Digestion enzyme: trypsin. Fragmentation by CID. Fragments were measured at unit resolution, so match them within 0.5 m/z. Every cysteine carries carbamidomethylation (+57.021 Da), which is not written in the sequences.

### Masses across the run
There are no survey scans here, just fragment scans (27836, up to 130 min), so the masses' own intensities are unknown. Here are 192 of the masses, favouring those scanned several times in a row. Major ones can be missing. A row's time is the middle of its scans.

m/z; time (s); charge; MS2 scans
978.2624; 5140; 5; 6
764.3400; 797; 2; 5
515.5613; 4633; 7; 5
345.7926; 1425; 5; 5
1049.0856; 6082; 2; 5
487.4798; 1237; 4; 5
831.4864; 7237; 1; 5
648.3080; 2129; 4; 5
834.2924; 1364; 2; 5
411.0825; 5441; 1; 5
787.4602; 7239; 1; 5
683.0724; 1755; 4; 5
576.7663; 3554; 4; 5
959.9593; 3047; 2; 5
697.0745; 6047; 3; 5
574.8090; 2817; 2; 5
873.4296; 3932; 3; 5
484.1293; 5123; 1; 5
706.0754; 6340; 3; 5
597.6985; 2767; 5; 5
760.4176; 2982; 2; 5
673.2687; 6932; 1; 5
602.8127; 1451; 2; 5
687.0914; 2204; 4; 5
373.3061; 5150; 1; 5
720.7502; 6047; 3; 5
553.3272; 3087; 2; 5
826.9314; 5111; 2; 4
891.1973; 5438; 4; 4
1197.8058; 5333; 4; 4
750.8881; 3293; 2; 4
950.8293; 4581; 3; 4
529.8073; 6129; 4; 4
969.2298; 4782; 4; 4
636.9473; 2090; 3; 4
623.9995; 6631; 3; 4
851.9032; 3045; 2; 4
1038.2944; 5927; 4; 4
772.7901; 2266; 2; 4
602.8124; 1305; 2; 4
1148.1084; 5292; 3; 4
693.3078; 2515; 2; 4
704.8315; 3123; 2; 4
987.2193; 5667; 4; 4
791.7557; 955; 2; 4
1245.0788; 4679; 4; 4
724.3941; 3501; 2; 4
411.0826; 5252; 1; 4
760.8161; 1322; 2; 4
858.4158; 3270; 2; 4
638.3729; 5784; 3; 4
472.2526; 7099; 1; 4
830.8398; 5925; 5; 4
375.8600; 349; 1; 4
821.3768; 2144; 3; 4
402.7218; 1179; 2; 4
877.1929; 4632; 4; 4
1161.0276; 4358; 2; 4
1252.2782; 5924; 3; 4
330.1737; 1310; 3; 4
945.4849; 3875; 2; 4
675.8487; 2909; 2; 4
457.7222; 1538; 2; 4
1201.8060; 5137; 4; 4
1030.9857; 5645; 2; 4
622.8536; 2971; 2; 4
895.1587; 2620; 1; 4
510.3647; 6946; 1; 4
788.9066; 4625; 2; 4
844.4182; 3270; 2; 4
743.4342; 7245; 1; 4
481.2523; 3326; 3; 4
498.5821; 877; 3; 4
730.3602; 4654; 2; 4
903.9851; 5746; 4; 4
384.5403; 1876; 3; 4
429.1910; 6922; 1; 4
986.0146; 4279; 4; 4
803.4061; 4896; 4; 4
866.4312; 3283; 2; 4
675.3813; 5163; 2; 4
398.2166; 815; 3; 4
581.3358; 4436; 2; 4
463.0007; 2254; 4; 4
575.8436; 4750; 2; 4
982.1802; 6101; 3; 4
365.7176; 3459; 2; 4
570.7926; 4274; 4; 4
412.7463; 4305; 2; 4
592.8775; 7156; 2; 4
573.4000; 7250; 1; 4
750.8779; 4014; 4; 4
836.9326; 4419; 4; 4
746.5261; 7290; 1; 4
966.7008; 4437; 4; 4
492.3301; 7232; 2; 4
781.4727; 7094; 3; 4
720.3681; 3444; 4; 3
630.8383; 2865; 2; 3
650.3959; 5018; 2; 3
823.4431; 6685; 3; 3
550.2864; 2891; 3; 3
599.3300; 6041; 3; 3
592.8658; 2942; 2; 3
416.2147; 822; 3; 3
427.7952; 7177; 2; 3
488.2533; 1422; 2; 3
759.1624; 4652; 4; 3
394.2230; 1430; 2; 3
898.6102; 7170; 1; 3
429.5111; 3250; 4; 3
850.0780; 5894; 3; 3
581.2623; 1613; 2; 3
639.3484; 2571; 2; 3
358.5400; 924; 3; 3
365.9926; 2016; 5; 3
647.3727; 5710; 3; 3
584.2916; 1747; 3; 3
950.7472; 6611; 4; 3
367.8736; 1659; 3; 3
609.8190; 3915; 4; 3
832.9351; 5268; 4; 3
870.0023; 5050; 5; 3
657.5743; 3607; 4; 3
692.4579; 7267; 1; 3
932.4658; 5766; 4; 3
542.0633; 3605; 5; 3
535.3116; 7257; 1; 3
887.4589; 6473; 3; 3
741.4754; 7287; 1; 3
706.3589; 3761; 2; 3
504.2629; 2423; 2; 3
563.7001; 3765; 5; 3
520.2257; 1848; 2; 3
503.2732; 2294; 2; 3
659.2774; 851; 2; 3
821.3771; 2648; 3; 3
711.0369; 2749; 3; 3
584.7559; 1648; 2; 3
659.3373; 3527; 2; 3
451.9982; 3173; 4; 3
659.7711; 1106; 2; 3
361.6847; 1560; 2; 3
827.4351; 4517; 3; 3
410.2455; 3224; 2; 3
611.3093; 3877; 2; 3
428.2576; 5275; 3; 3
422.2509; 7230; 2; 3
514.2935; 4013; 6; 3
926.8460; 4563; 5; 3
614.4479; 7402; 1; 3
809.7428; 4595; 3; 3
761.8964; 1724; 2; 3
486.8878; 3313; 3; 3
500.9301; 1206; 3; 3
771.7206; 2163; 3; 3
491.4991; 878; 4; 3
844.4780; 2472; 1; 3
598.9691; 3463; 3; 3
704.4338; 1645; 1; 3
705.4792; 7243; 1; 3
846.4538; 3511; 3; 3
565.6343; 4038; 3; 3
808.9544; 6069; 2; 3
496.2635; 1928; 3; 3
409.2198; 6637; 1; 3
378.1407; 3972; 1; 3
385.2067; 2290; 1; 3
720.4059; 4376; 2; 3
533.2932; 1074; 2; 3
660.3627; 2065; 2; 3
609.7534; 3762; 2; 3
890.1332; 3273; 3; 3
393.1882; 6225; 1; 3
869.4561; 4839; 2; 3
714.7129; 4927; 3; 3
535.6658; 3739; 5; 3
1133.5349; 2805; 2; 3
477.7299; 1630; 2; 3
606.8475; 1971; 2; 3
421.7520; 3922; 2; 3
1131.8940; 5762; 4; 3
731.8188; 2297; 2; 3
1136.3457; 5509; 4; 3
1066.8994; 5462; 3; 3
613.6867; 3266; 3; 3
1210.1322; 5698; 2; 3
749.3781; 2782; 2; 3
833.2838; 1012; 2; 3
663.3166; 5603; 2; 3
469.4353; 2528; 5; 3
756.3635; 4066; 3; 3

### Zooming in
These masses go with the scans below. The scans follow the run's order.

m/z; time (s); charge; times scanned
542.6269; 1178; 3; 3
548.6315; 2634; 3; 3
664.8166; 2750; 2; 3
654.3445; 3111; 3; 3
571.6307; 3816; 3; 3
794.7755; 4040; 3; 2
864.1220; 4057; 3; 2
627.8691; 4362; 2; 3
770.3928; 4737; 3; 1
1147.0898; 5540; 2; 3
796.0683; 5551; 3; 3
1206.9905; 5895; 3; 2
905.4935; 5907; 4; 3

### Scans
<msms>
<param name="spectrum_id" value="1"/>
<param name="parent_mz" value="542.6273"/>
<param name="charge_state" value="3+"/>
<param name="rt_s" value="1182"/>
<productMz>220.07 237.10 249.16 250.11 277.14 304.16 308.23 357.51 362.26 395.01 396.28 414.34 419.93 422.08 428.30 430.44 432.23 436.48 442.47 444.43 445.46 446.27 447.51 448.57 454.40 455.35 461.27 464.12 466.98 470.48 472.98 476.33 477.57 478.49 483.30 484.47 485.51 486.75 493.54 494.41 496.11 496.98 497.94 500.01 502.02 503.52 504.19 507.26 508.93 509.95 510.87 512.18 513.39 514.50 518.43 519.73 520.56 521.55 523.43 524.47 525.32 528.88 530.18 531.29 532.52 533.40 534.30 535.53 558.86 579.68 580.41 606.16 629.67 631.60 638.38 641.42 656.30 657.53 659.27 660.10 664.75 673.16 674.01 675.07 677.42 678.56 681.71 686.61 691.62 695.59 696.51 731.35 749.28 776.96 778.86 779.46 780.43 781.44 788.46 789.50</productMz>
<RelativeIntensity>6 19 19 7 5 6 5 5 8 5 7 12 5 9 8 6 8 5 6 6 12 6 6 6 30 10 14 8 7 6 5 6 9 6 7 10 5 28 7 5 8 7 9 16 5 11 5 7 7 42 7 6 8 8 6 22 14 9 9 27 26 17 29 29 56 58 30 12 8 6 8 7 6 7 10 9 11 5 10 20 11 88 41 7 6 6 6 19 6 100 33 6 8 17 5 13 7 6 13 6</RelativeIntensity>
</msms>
Candidates, best first:
1. VHASDKTVEVKPGMK	0.99
Matched peaks: {"237.10": "b2", "308.23": "b3", "432.23": "y4", "484.47": "b9(2+)", "509.95": "y14(3+)", "638.38": "b6", "641.42": "y6-H2O", "659.27": "y6", "660.10": "y12(2+)", "695.59": "y13(2+)", "788.46": "y7", "789.50": "y7+i"}

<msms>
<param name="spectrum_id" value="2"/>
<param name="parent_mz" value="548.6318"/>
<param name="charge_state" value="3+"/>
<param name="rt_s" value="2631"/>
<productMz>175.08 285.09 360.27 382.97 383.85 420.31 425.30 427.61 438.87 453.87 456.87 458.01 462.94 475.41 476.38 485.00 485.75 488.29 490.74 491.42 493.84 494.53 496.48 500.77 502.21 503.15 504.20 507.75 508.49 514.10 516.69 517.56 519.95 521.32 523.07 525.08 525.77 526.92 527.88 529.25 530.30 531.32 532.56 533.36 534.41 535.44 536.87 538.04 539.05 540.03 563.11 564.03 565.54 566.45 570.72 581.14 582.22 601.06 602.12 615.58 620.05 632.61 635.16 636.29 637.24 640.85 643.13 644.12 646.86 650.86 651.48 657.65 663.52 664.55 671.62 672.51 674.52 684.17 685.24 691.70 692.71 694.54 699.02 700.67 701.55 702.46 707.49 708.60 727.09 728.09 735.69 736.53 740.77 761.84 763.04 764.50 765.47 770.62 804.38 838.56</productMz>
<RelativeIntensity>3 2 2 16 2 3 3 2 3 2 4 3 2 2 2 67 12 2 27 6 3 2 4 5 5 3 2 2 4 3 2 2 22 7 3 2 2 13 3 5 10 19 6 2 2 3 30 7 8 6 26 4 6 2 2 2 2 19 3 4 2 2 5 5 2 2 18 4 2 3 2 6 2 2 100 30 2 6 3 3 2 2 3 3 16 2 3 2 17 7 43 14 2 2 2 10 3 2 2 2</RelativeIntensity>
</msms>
Candidates, best first:
1. SSQGCPIAKWVVRR	0.99
Matched peaks: {"490.74": "y12(3+) or b13(3+)", "519.95": "y13(3+) or b5", "563.11": "y9(2+)", "643.13": "y10(2+)", "671.62": "y11(2+)", "735.69": "y12(2+) or b13(2+)"}

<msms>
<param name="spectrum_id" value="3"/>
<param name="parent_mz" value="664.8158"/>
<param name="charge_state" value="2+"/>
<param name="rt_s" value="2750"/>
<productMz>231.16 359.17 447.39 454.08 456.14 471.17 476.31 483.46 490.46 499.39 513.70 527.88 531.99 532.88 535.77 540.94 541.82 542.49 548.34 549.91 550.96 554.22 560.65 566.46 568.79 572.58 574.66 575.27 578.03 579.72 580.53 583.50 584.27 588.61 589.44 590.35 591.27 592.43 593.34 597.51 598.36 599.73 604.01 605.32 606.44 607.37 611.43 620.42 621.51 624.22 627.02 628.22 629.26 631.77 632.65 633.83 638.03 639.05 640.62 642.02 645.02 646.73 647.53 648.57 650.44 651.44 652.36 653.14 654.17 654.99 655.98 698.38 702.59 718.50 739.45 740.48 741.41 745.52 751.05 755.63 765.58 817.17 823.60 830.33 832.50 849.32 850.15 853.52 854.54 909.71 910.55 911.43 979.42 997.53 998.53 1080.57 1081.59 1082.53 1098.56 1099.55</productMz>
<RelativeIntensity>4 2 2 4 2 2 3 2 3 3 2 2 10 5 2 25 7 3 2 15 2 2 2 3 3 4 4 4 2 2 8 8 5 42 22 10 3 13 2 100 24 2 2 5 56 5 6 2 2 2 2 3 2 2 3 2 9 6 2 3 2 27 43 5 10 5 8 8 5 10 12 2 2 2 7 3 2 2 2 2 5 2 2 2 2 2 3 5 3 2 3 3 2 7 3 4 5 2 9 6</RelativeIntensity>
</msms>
Candidates, best first:
1. DLHNMQNGSTLV	0.99
Matched peaks: {"231.16": "y2", "476.31": "y5", "549.91": "b10(2+)", "583.50": "a5", "597.51": "b11-H2O(2+)", "606.44": "b11(2+)", "611.43": "b5", "655.98": "p-H2O(2+)", "739.45": "b6", "740.48": "b6+i", "853.52": "b7", "854.54": "b7+i", "910.55": "b8", "979.42": "b9-H2O", "997.53": "b9", "998.53": "b9+i", "1080.57": "b10-H2O", "1081.59": "b10-NH3", "1098.56": "b10", "1099.55": "b10+i"}

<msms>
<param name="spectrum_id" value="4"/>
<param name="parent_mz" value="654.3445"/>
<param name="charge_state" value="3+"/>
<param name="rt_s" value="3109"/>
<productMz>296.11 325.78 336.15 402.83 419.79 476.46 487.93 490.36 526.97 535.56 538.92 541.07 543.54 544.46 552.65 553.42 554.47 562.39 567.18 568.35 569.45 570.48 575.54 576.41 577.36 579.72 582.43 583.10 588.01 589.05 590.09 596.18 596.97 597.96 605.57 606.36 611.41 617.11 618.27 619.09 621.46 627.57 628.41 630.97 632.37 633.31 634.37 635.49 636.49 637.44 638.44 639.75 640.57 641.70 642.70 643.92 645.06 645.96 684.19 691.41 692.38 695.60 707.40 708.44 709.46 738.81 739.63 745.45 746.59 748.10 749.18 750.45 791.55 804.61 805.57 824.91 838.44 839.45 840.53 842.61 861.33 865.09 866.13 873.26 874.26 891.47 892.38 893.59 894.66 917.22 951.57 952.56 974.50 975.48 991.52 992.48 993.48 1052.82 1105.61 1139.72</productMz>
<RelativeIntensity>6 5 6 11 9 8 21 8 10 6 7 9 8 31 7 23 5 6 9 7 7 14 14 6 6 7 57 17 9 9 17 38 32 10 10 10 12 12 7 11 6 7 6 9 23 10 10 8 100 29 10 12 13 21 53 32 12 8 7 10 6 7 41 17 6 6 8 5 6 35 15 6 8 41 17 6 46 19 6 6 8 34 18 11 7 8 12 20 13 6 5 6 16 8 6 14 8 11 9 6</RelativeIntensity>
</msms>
Candidates, best first:
1. ESHLQNLSTLMAPTYKK	0.99
Matched peaks: {"336.15": "b3-H2O", "419.79": "y7(2+)", "476.46": "y8(2+)", "526.97": "y9(2+)", "553.42": "b10-H2O(2+)", "570.48": "y10(2+)", "582.43": "y15(3+)", "636.49": "y5", "637.44": "y5+i", "691.41": "b6-H2O", "707.40": "y6", "708.44": "y6+i", "748.10": "y13(2+)", "804.61": "y14(2+)", "838.44": "y7", "839.45": "y7+i", "873.26": "y15(2+)", "891.47": "b8-H2O", "951.57": "y8", "1139.72": "y10"}

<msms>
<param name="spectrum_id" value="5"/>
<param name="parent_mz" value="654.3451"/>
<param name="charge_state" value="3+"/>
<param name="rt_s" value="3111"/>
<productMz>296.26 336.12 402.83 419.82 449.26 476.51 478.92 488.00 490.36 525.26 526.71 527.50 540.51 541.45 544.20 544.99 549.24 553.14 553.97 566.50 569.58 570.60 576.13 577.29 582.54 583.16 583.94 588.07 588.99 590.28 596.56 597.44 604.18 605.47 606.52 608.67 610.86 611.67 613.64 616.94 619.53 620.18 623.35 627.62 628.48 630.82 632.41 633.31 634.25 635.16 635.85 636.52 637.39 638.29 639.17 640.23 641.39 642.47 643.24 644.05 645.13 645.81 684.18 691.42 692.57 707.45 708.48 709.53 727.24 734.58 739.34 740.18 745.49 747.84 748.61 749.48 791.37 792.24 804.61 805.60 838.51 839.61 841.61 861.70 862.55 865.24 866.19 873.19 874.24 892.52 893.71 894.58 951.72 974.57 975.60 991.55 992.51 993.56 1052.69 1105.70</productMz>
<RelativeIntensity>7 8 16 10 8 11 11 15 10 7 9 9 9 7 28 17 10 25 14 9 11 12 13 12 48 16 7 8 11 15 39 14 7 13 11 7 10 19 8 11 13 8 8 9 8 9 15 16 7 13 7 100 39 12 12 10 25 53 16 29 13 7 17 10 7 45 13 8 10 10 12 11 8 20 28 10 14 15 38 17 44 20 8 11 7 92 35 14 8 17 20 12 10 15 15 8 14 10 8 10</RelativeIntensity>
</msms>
Same precursor as scan 4 and at about the same time. Shared peaks include scan 4's y6, y7, y8, y8(2+), y10(2+), y14(2+), y15(2+) and y15(3+).
Candidates, best first:
1. ESHLQNLSTLMAPTYKK	0.99
Matched peaks: {"336.12": "b3-H2O", "449.26": "b4-H2O", "476.51": "y8(2+)", "570.60": "y10(2+)", "582.54": "y15(3+)", "636.52": "y5", "637.39": "y5+i", "684.18": "y12(2+)", "707.45": "y6", "708.48": "y6+i", "804.61": "y14(2+)", "838.51": "y7", "839.61": "y7+i", "873.19": "y15(2+)", "951.72": "y8", "1052.69": "y9"}

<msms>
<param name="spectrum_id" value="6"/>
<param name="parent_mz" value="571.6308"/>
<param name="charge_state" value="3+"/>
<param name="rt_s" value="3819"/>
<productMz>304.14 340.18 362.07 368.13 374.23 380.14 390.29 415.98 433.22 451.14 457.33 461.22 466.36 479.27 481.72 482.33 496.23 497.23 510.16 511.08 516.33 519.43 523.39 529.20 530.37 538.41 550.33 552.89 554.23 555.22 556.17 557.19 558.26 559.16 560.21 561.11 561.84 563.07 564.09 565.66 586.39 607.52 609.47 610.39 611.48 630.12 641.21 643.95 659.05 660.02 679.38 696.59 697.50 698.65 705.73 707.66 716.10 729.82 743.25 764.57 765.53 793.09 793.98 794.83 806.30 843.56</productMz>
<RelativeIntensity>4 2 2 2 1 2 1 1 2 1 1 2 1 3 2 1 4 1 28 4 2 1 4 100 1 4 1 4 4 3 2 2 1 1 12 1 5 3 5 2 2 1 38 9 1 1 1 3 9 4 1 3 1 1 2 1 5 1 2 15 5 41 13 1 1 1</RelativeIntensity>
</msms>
Candidates, best first:
1. GAGPNVAAIREIMEER	0.99
Matched peaks: {"304.14": "y2", "380.14": "b5-NH3", "479.27": "b6-NH3", "496.23": "b6", "497.23": "b6+i", "529.20": "y14(3+)", "538.41": "y8(2+)", "564.09": "y4", "609.47": "y10(2+)", "659.05": "y11(2+)", "716.10": "y12(2+)", "764.57": "y13(2+)", "793.09": "y14(2+)"}

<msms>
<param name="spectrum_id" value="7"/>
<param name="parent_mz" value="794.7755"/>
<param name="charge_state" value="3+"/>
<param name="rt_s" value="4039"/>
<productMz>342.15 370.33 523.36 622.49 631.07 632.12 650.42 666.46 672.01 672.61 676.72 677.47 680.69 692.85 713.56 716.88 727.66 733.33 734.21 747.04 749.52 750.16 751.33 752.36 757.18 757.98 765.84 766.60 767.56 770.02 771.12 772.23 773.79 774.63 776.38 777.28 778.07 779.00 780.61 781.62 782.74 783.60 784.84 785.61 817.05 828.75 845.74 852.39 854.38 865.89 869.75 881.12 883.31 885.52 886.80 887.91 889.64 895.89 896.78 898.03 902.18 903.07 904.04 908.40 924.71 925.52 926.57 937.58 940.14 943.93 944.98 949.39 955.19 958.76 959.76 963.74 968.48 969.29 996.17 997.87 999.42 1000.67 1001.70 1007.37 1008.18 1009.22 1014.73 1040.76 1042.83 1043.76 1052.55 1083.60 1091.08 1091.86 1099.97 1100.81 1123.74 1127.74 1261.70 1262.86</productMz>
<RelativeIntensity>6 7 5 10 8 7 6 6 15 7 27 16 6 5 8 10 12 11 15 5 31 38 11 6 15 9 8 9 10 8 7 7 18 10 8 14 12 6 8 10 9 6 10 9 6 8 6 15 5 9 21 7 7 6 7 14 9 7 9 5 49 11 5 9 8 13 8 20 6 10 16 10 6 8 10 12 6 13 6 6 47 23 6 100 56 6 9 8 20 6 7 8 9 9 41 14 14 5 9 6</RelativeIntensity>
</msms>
Candidates, best first:
1. LANAPFIKVEATKFTEVGYVGK	0.99
Matched peaks: {"370.33": "b4", "523.36": "y5", "622.49": "y6", "650.42": "y12(2+)", "672.01": "y18(3+)", "757.18": "b14-H2O(2+) or y21(3+)", "828.75": "y15(2+)", "852.39": "y8", "881.12": "b16(2+)", "937.58": "b9-NH3", "999.42": "y9", "1007.37": "y18(2+)", "1040.76": "b19(2+)", "1042.83": "y19(2+)", "1083.60": "b10", "1099.97": "y20(2+)", "1127.74": "y10"}

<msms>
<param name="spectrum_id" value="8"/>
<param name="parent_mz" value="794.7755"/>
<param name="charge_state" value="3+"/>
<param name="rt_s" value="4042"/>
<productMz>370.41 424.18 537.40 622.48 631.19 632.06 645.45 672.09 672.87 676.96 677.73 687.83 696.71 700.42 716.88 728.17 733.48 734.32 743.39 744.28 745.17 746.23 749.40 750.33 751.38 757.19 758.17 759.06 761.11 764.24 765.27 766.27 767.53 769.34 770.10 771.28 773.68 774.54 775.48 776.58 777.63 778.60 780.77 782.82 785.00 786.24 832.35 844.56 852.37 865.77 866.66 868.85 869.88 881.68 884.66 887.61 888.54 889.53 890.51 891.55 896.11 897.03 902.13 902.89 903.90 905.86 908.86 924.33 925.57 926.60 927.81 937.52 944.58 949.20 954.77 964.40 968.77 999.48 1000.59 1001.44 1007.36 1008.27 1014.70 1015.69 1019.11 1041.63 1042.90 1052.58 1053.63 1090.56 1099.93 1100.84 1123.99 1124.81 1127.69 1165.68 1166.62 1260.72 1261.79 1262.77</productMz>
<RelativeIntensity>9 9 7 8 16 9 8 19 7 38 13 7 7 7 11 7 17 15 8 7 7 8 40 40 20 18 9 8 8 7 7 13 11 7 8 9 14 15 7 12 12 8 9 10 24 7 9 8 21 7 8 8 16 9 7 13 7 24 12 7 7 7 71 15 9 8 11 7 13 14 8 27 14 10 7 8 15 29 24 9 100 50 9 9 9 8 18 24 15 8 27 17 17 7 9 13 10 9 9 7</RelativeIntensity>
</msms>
Same precursor as scan 7 and at about the same time. Recurring here: that scan's y6, y8, y9, y10, y18(2+), y19(2+) and y20(2+).
Candidates, best first:
1. LANAPFIKVEATKFTEVGYVGK	0.99
Matched peaks: {"622.48": "y6", "852.37": "y8", "937.52": "b9-NH3", "999.48": "y9", "1007.36": "y18(2+)", "1042.90": "y19(2+)", "1099.93": "y20(2+)", "1127.69": "y10"}

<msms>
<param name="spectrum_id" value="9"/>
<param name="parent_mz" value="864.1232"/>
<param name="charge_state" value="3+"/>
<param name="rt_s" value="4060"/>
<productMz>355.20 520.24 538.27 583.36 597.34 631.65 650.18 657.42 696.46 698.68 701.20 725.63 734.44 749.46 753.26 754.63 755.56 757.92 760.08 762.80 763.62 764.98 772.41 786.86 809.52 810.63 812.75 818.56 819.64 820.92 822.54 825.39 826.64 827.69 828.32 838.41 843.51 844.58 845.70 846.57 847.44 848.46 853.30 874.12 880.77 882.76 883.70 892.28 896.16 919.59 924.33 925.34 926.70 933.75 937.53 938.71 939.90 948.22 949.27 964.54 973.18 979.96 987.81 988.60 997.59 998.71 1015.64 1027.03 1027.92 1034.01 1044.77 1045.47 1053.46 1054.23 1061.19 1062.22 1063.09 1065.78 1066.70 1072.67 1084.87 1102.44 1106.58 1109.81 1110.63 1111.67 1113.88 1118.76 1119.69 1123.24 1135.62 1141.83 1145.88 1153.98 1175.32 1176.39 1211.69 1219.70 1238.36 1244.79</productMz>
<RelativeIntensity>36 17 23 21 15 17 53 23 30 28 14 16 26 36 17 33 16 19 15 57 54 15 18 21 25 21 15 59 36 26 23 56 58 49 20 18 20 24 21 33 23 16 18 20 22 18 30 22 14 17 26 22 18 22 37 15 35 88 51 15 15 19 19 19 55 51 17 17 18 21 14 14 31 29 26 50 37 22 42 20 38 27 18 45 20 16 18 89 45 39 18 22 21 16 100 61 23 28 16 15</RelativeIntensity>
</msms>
Candidates, best first:
1. LKILEVLQEPDNHHVSAEDLYK	0.99
Matched peaks: {"355.20": "b3", "520.24": "y4-H2O", "538.27": "y4", "597.34": "b5", "696.46": "b6", "762.80": "y13(2+)", "809.52": "b7", "825.39": "y7", "826.64": "y21(3+)", "883.70": "b15(2+)", "919.59": "b8-H2O", "924.33": "y8", "937.53": "b8", "938.71": "b8+i", "948.22": "y16(2+)", "997.59": "y17(2+)", "1027.03": "b18(2+)", "1062.22": "y18(2+)", "1066.70": "b9", "1084.87": "b19(2+)", "1118.76": "y19(2+)", "1175.32": "y20(2+)"}

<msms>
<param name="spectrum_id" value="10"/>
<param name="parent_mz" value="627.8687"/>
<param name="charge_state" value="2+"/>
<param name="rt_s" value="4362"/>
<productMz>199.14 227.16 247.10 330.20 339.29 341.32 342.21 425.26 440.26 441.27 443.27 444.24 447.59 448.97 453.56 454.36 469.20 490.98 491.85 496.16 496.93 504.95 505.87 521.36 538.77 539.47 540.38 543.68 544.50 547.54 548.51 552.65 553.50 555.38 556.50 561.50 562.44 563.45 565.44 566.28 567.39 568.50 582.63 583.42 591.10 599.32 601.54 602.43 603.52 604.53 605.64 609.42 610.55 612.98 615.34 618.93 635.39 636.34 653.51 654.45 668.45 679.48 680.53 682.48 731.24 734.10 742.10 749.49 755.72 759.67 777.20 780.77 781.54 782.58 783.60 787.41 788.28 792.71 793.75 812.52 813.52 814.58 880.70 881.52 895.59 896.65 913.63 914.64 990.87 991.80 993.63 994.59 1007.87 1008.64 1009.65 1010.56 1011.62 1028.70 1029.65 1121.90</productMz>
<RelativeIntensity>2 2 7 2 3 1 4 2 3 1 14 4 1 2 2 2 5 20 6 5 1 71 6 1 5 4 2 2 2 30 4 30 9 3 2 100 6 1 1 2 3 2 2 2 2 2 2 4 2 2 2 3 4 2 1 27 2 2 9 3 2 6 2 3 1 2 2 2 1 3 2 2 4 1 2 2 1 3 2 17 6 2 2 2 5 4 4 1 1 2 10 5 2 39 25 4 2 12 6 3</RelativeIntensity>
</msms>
Candidates, best first:
1. LLDTPIKNLLD	0.99
Matched peaks: {"199.14": "a2", "227.16": "b2", "247.10": "y2", "443.27": "b4", "444.24": "b4+i", "504.95": "b9(2+)", "561.50": "b10(2+)", "602.43": "y5", "603.52": "y5+i", "618.93": "p-H2O(2+)", "635.39": "b6-H2O", "653.51": "b6", "654.45": "b6+i", "781.54": "b7", "782.58": "b7+i", "812.52": "y7", "813.52": "y7+i", "913.63": "y8", "914.64": "y8+i", "1008.64": "b9", "1009.65": "b9+i", "1028.70": "y9", "1029.65": "y9+i"}

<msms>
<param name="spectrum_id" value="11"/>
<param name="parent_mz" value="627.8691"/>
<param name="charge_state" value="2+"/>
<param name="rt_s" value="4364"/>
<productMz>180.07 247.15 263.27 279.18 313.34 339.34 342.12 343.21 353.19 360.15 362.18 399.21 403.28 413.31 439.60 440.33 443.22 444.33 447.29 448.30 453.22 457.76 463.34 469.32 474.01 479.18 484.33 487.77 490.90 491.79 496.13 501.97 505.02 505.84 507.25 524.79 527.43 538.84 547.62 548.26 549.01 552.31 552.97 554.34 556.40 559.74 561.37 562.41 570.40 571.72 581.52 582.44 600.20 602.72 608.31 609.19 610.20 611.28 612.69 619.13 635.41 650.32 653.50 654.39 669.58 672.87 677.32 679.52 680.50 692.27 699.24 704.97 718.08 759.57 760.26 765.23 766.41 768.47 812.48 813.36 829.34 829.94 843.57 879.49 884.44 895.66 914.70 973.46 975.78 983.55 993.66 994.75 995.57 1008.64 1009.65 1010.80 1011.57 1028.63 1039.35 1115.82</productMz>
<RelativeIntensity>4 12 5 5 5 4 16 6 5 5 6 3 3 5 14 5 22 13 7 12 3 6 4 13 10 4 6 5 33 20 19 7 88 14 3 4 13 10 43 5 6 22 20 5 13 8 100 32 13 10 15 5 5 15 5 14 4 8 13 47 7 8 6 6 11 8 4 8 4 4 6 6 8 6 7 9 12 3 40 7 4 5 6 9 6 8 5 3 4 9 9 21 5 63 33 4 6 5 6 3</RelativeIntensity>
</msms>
Same precursor as scan 10 and at about the same time. The peaks in common include that scan's b4, b6, b9, b9(2+), b10(2+), y2, y7 and y9.
Candidates, best first:
1. LLDTPIKNLLD	0.99
Matched peaks: {"247.15": "y2", "342.12": "b3", "360.15": "y3", "443.22": "b4", "448.30": "b8(2+) or y8-H2O(2+)", "505.02": "b9(2+)", "561.37": "b10(2+)", "619.13": "p-H2O(2+)", "635.41": "b6-H2O", "653.50": "b6", "812.48": "y7", "813.36": "y7+i", "1008.64": "b9", "1009.65": "b9+i", "1011.57": "y9-NH3", "1028.63": "y9"}

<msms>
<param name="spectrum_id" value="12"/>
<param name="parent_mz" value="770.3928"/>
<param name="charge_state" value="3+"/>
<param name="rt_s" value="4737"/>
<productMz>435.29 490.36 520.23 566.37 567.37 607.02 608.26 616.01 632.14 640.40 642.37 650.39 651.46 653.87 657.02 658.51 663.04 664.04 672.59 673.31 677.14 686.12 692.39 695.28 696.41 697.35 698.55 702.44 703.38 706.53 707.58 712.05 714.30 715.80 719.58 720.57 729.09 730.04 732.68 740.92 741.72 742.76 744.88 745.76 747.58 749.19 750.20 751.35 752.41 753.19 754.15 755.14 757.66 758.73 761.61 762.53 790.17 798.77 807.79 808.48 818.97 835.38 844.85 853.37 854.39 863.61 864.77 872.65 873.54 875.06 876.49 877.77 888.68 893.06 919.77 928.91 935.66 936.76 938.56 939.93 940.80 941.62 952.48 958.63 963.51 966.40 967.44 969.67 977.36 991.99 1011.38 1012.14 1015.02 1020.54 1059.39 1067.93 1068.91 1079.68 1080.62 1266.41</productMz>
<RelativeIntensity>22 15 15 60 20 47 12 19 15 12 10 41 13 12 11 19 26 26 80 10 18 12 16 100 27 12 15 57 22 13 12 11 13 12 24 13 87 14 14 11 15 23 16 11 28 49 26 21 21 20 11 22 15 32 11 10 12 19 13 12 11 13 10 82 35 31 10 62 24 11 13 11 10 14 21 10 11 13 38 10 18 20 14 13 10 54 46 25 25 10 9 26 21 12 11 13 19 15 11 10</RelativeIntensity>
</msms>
Candidates, best first:
1. YAGQDKVNPGSIILSAEMM(ox)LR	0.85
2. YAGQDKVNPGSIILSAEM(ox)MLR	0.15
The site of the modification is ambiguous.
Matched peaks (top candidate): {"435.29": "y3", "566.37": "y4", "567.37": "y4+i", "607.02": "b12-H2O(2+)", "616.01": "b12(2+)", "640.40": "y11(2+)", "672.59": "b13(2+)", "695.28": "y5", "696.41": "y5+i", "729.09": "b14(2+)", "835.38": "y7-H2O", "853.37": "y7", "854.39": "y7+i", "863.61": "b17-H2O(2+)", "872.65": "b17(2+)", "966.40": "y8"}

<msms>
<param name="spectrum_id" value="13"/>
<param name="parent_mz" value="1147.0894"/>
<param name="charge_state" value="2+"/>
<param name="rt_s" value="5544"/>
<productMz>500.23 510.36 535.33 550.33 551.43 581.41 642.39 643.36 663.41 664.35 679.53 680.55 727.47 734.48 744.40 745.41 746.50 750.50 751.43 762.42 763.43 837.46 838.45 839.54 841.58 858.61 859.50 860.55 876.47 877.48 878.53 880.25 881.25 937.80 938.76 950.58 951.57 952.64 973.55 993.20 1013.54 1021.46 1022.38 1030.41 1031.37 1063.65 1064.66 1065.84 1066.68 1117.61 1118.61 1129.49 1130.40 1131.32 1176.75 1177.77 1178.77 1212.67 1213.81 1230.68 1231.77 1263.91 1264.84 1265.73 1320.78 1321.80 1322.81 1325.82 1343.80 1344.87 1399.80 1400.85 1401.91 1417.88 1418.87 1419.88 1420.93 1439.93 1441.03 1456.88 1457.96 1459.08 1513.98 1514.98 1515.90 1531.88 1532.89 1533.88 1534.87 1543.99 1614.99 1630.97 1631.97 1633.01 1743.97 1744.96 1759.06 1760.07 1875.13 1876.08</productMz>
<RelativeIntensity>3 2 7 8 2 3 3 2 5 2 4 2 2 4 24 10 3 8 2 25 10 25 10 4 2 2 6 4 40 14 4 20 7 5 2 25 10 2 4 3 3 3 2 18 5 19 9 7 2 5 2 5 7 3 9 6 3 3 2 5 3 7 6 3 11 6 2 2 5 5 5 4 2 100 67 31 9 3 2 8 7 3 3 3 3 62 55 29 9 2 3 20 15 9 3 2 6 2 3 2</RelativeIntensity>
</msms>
Against scan 12, this peptide measures about 15.99 Da lighter. Shifted by that mass: that scan's y4 to 550.33, y5 to 679.53, y7 to 837.46, y8 to 950.58.
Candidates, best first:
1. YAGQDKVNPGSIILSAEMMLR	0.99
Matched peaks: {"535.33": "b5", "550.33": "y4", "551.43": "y4+i", "663.41": "b6", "664.35": "b6+i", "679.53": "y5", "680.55": "y5+i", "734.48": "a7", "744.40": "b7-H2O", "750.50": "y6", "751.43": "y6+i", "762.42": "b7", "763.43": "b7+i", "837.46": "y7", "838.45": "y7+i", "858.61": "b8-H2O", "859.50": "b8-NH3", "860.55": "b8-NH3+i", "876.47": "b8", "877.48": "b8+i", "880.25": "y16(2+)", "950.58": "y8", "951.57": "y8+i", "973.55": "b9", "1013.54": "b10-NH3", "1030.41": "y19(2+) or b10", "1063.65": "y9", "1064.66": "y9+i", "1117.61": "b11", "1118.61": "b11+i", "1176.75": "y10", "1177.77": "y10+i", "1212.67": "b12-H2O", "1230.68": "b12", "1231.77": "b12+i", "1320.78": "y12", "1321.80": "y12+i", "1325.82": "b13-H2O", "1343.80": "b13", "1344.87": "b13+i", "1399.80": "y13-H2O", "1417.88": "y13", "1418.87": "y13+i", "1456.88": "b14", "1457.96": "b14+i", "1515.90": "a15", "1531.88": "y14", "1532.89": "y14+i", "1543.99": "b15", "1614.99": "b16", "1630.97": "y15", "1631.97": "y15+i", "1743.97": "b17", "1744.96": "b17+i", "1759.06": "y16", "1760.07": "y16+i", "1875.13": "b18", "1876.08": "b18+i"}

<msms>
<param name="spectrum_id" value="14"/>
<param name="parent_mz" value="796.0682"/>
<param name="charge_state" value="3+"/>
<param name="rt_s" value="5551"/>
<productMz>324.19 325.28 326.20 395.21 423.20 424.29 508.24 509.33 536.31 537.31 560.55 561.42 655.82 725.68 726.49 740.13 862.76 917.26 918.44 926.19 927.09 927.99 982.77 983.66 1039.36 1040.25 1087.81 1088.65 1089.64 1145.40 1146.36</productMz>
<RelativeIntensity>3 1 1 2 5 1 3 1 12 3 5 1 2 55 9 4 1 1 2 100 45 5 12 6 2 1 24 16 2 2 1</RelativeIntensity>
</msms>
Candidates, best first:
1. PDPLIPCDLMDGRDAFLTLAR	0.90
Matched peaks: {"423.20": "b4", "424.29": "b4+i", "508.24": "a5", "536.31": "b5", "537.31": "b5+i", "560.55": "y10(2+)", "725.68": "y19(3+)", "740.13": "y13(2+)", "926.19": "y16(2+)", "982.77": "y17(2+)", "1039.36": "y18(2+)", "1087.81": "y19(2+)", "1145.40": "y20(2+)"}

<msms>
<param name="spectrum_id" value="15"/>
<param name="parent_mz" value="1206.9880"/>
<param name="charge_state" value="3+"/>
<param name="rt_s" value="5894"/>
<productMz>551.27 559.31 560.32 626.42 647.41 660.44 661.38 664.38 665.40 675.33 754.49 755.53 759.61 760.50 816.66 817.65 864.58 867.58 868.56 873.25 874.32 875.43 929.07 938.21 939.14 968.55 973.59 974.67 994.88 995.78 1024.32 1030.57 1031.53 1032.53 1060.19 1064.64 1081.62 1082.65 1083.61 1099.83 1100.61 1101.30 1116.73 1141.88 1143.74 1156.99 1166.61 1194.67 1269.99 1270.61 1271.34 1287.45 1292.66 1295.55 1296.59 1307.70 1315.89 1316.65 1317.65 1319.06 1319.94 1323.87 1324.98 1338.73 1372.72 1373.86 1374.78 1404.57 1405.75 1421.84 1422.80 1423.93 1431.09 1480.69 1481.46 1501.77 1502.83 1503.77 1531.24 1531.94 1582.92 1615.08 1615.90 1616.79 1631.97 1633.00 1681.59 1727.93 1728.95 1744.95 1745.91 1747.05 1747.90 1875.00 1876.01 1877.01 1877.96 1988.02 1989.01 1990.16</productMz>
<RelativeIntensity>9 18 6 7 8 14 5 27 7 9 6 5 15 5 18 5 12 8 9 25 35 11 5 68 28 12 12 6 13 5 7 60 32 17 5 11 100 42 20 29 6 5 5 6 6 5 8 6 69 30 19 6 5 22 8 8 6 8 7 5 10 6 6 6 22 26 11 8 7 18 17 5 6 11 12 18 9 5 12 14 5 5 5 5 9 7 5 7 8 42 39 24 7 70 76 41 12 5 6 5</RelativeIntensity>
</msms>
Candidates, best first:
1. ITLQNGKLNVPENPIIPYIEGDGIGVDVTPAMLK	0.99
Matched peaks: {"559.31": "y5", "560.32": "y5+i", "660.44": "y6", "661.38": "y6+i", "816.66": "b15(2+)", "868.56": "b8", "873.25": "b16(2+)", "874.32": "y8", "875.43": "y8+i", "929.07": "y18-H2O(2+)", "938.21": "y18(2+)", "973.59": "y9", "974.67": "y9+i", "994.88": "y19(2+) or b18-NH3(2+)", "1030.57": "y10", "1031.53": "y10+i", "1064.64": "b10-NH3", "1081.62": "b10", "1082.65": "b10+i", "1099.83": "y21(2+)", "1269.99": "y24(2+)", "1295.55": "b24(2+)", "1307.70": "b12", "1323.87": "b25(2+)", "1372.72": "y14", "1421.84": "b13 or b27-H2O(2+)", "1480.69": "b28(2+)", "1501.77": "y15", "1502.83": "y15+i", "1531.24": "b29(2+)", "1631.97": "b15", "1633.00": "b15+i", "1744.95": "b16", "1745.91": "b16+i", "1875.00": "y18", "1876.01": "y18+i", "1988.02": "y19", "1989.01": "y19+i"}

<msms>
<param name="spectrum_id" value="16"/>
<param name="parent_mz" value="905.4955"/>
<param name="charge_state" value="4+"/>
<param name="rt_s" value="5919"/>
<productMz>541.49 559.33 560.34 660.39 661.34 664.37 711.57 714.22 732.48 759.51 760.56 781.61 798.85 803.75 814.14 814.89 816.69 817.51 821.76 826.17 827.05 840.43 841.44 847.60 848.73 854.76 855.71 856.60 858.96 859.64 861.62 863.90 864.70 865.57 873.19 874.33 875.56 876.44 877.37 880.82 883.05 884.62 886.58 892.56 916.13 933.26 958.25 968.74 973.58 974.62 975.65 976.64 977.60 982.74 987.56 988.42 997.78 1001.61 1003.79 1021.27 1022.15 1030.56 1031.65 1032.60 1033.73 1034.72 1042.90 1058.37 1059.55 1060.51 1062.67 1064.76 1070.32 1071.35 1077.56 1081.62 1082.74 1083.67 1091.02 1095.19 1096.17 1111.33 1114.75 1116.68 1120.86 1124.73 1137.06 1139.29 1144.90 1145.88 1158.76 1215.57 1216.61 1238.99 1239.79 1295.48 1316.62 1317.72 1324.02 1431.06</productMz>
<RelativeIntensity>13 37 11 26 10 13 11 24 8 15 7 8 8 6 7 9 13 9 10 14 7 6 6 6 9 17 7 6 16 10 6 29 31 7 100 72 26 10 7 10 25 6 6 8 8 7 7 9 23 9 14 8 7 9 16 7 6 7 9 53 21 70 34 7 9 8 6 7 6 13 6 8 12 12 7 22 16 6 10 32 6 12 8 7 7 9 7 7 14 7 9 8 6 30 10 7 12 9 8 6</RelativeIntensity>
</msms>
Same neutral mass as scan 15, in a different charge state and at about the same time. Shared peaks include that scan's b10, b15(2+), b16(2+), y5, y6, y9 and y10.
Candidates, best first:
1. ITLQNGKLNVPENPIIPYIEGDGIGVDVTPAMLK	0.90
Matched peaks: {"541.49": "b10(2+)", "559.33": "y5", "560.34": "y5+i", "660.39": "y6", "661.34": "y6+i", "711.57": "b13(2+)", "759.51": "y7", "760.56": "y7+i", "816.69": "b15(2+)", "873.19": "b16(2+)", "973.58": "y9", "974.62": "y9+i", "1030.56": "y10", "1031.65": "y10+i", "1081.62": "b10", "1082.74": "b10+i", "1238.99": "b23(2+)"}

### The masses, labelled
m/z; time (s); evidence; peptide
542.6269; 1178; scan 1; VHASDKTVEVKPGMK
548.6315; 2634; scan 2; SSQGCPIAKWVVRR
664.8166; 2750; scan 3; DLHNMQNGSTLV
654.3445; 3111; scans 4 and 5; ESHLQNLSTLMAPTYKK
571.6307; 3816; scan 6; GAGPNVAAIREIMEER
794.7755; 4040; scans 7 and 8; LANAPFIKVEATKFTEVGYVGK
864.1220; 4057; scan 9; LKILEVLQEPDNHHVSAEDLYK
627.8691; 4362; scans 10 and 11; LLDTPIKNLLD
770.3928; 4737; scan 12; YAGQDKVNPGSIILSAEMM(ox)LR (site uncertain)
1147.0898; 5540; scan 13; YAGQDKVNPGSIILSAEMMLR
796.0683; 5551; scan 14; PDPLIPCDLMDGRDAFLTLAR
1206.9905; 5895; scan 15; ITLQNGKLNVPENPIIPYIEGDGIGVDVTPAMLK
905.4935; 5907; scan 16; ITLQNGKLNVPENPIIPYIEGDGIGVDVTPAMLK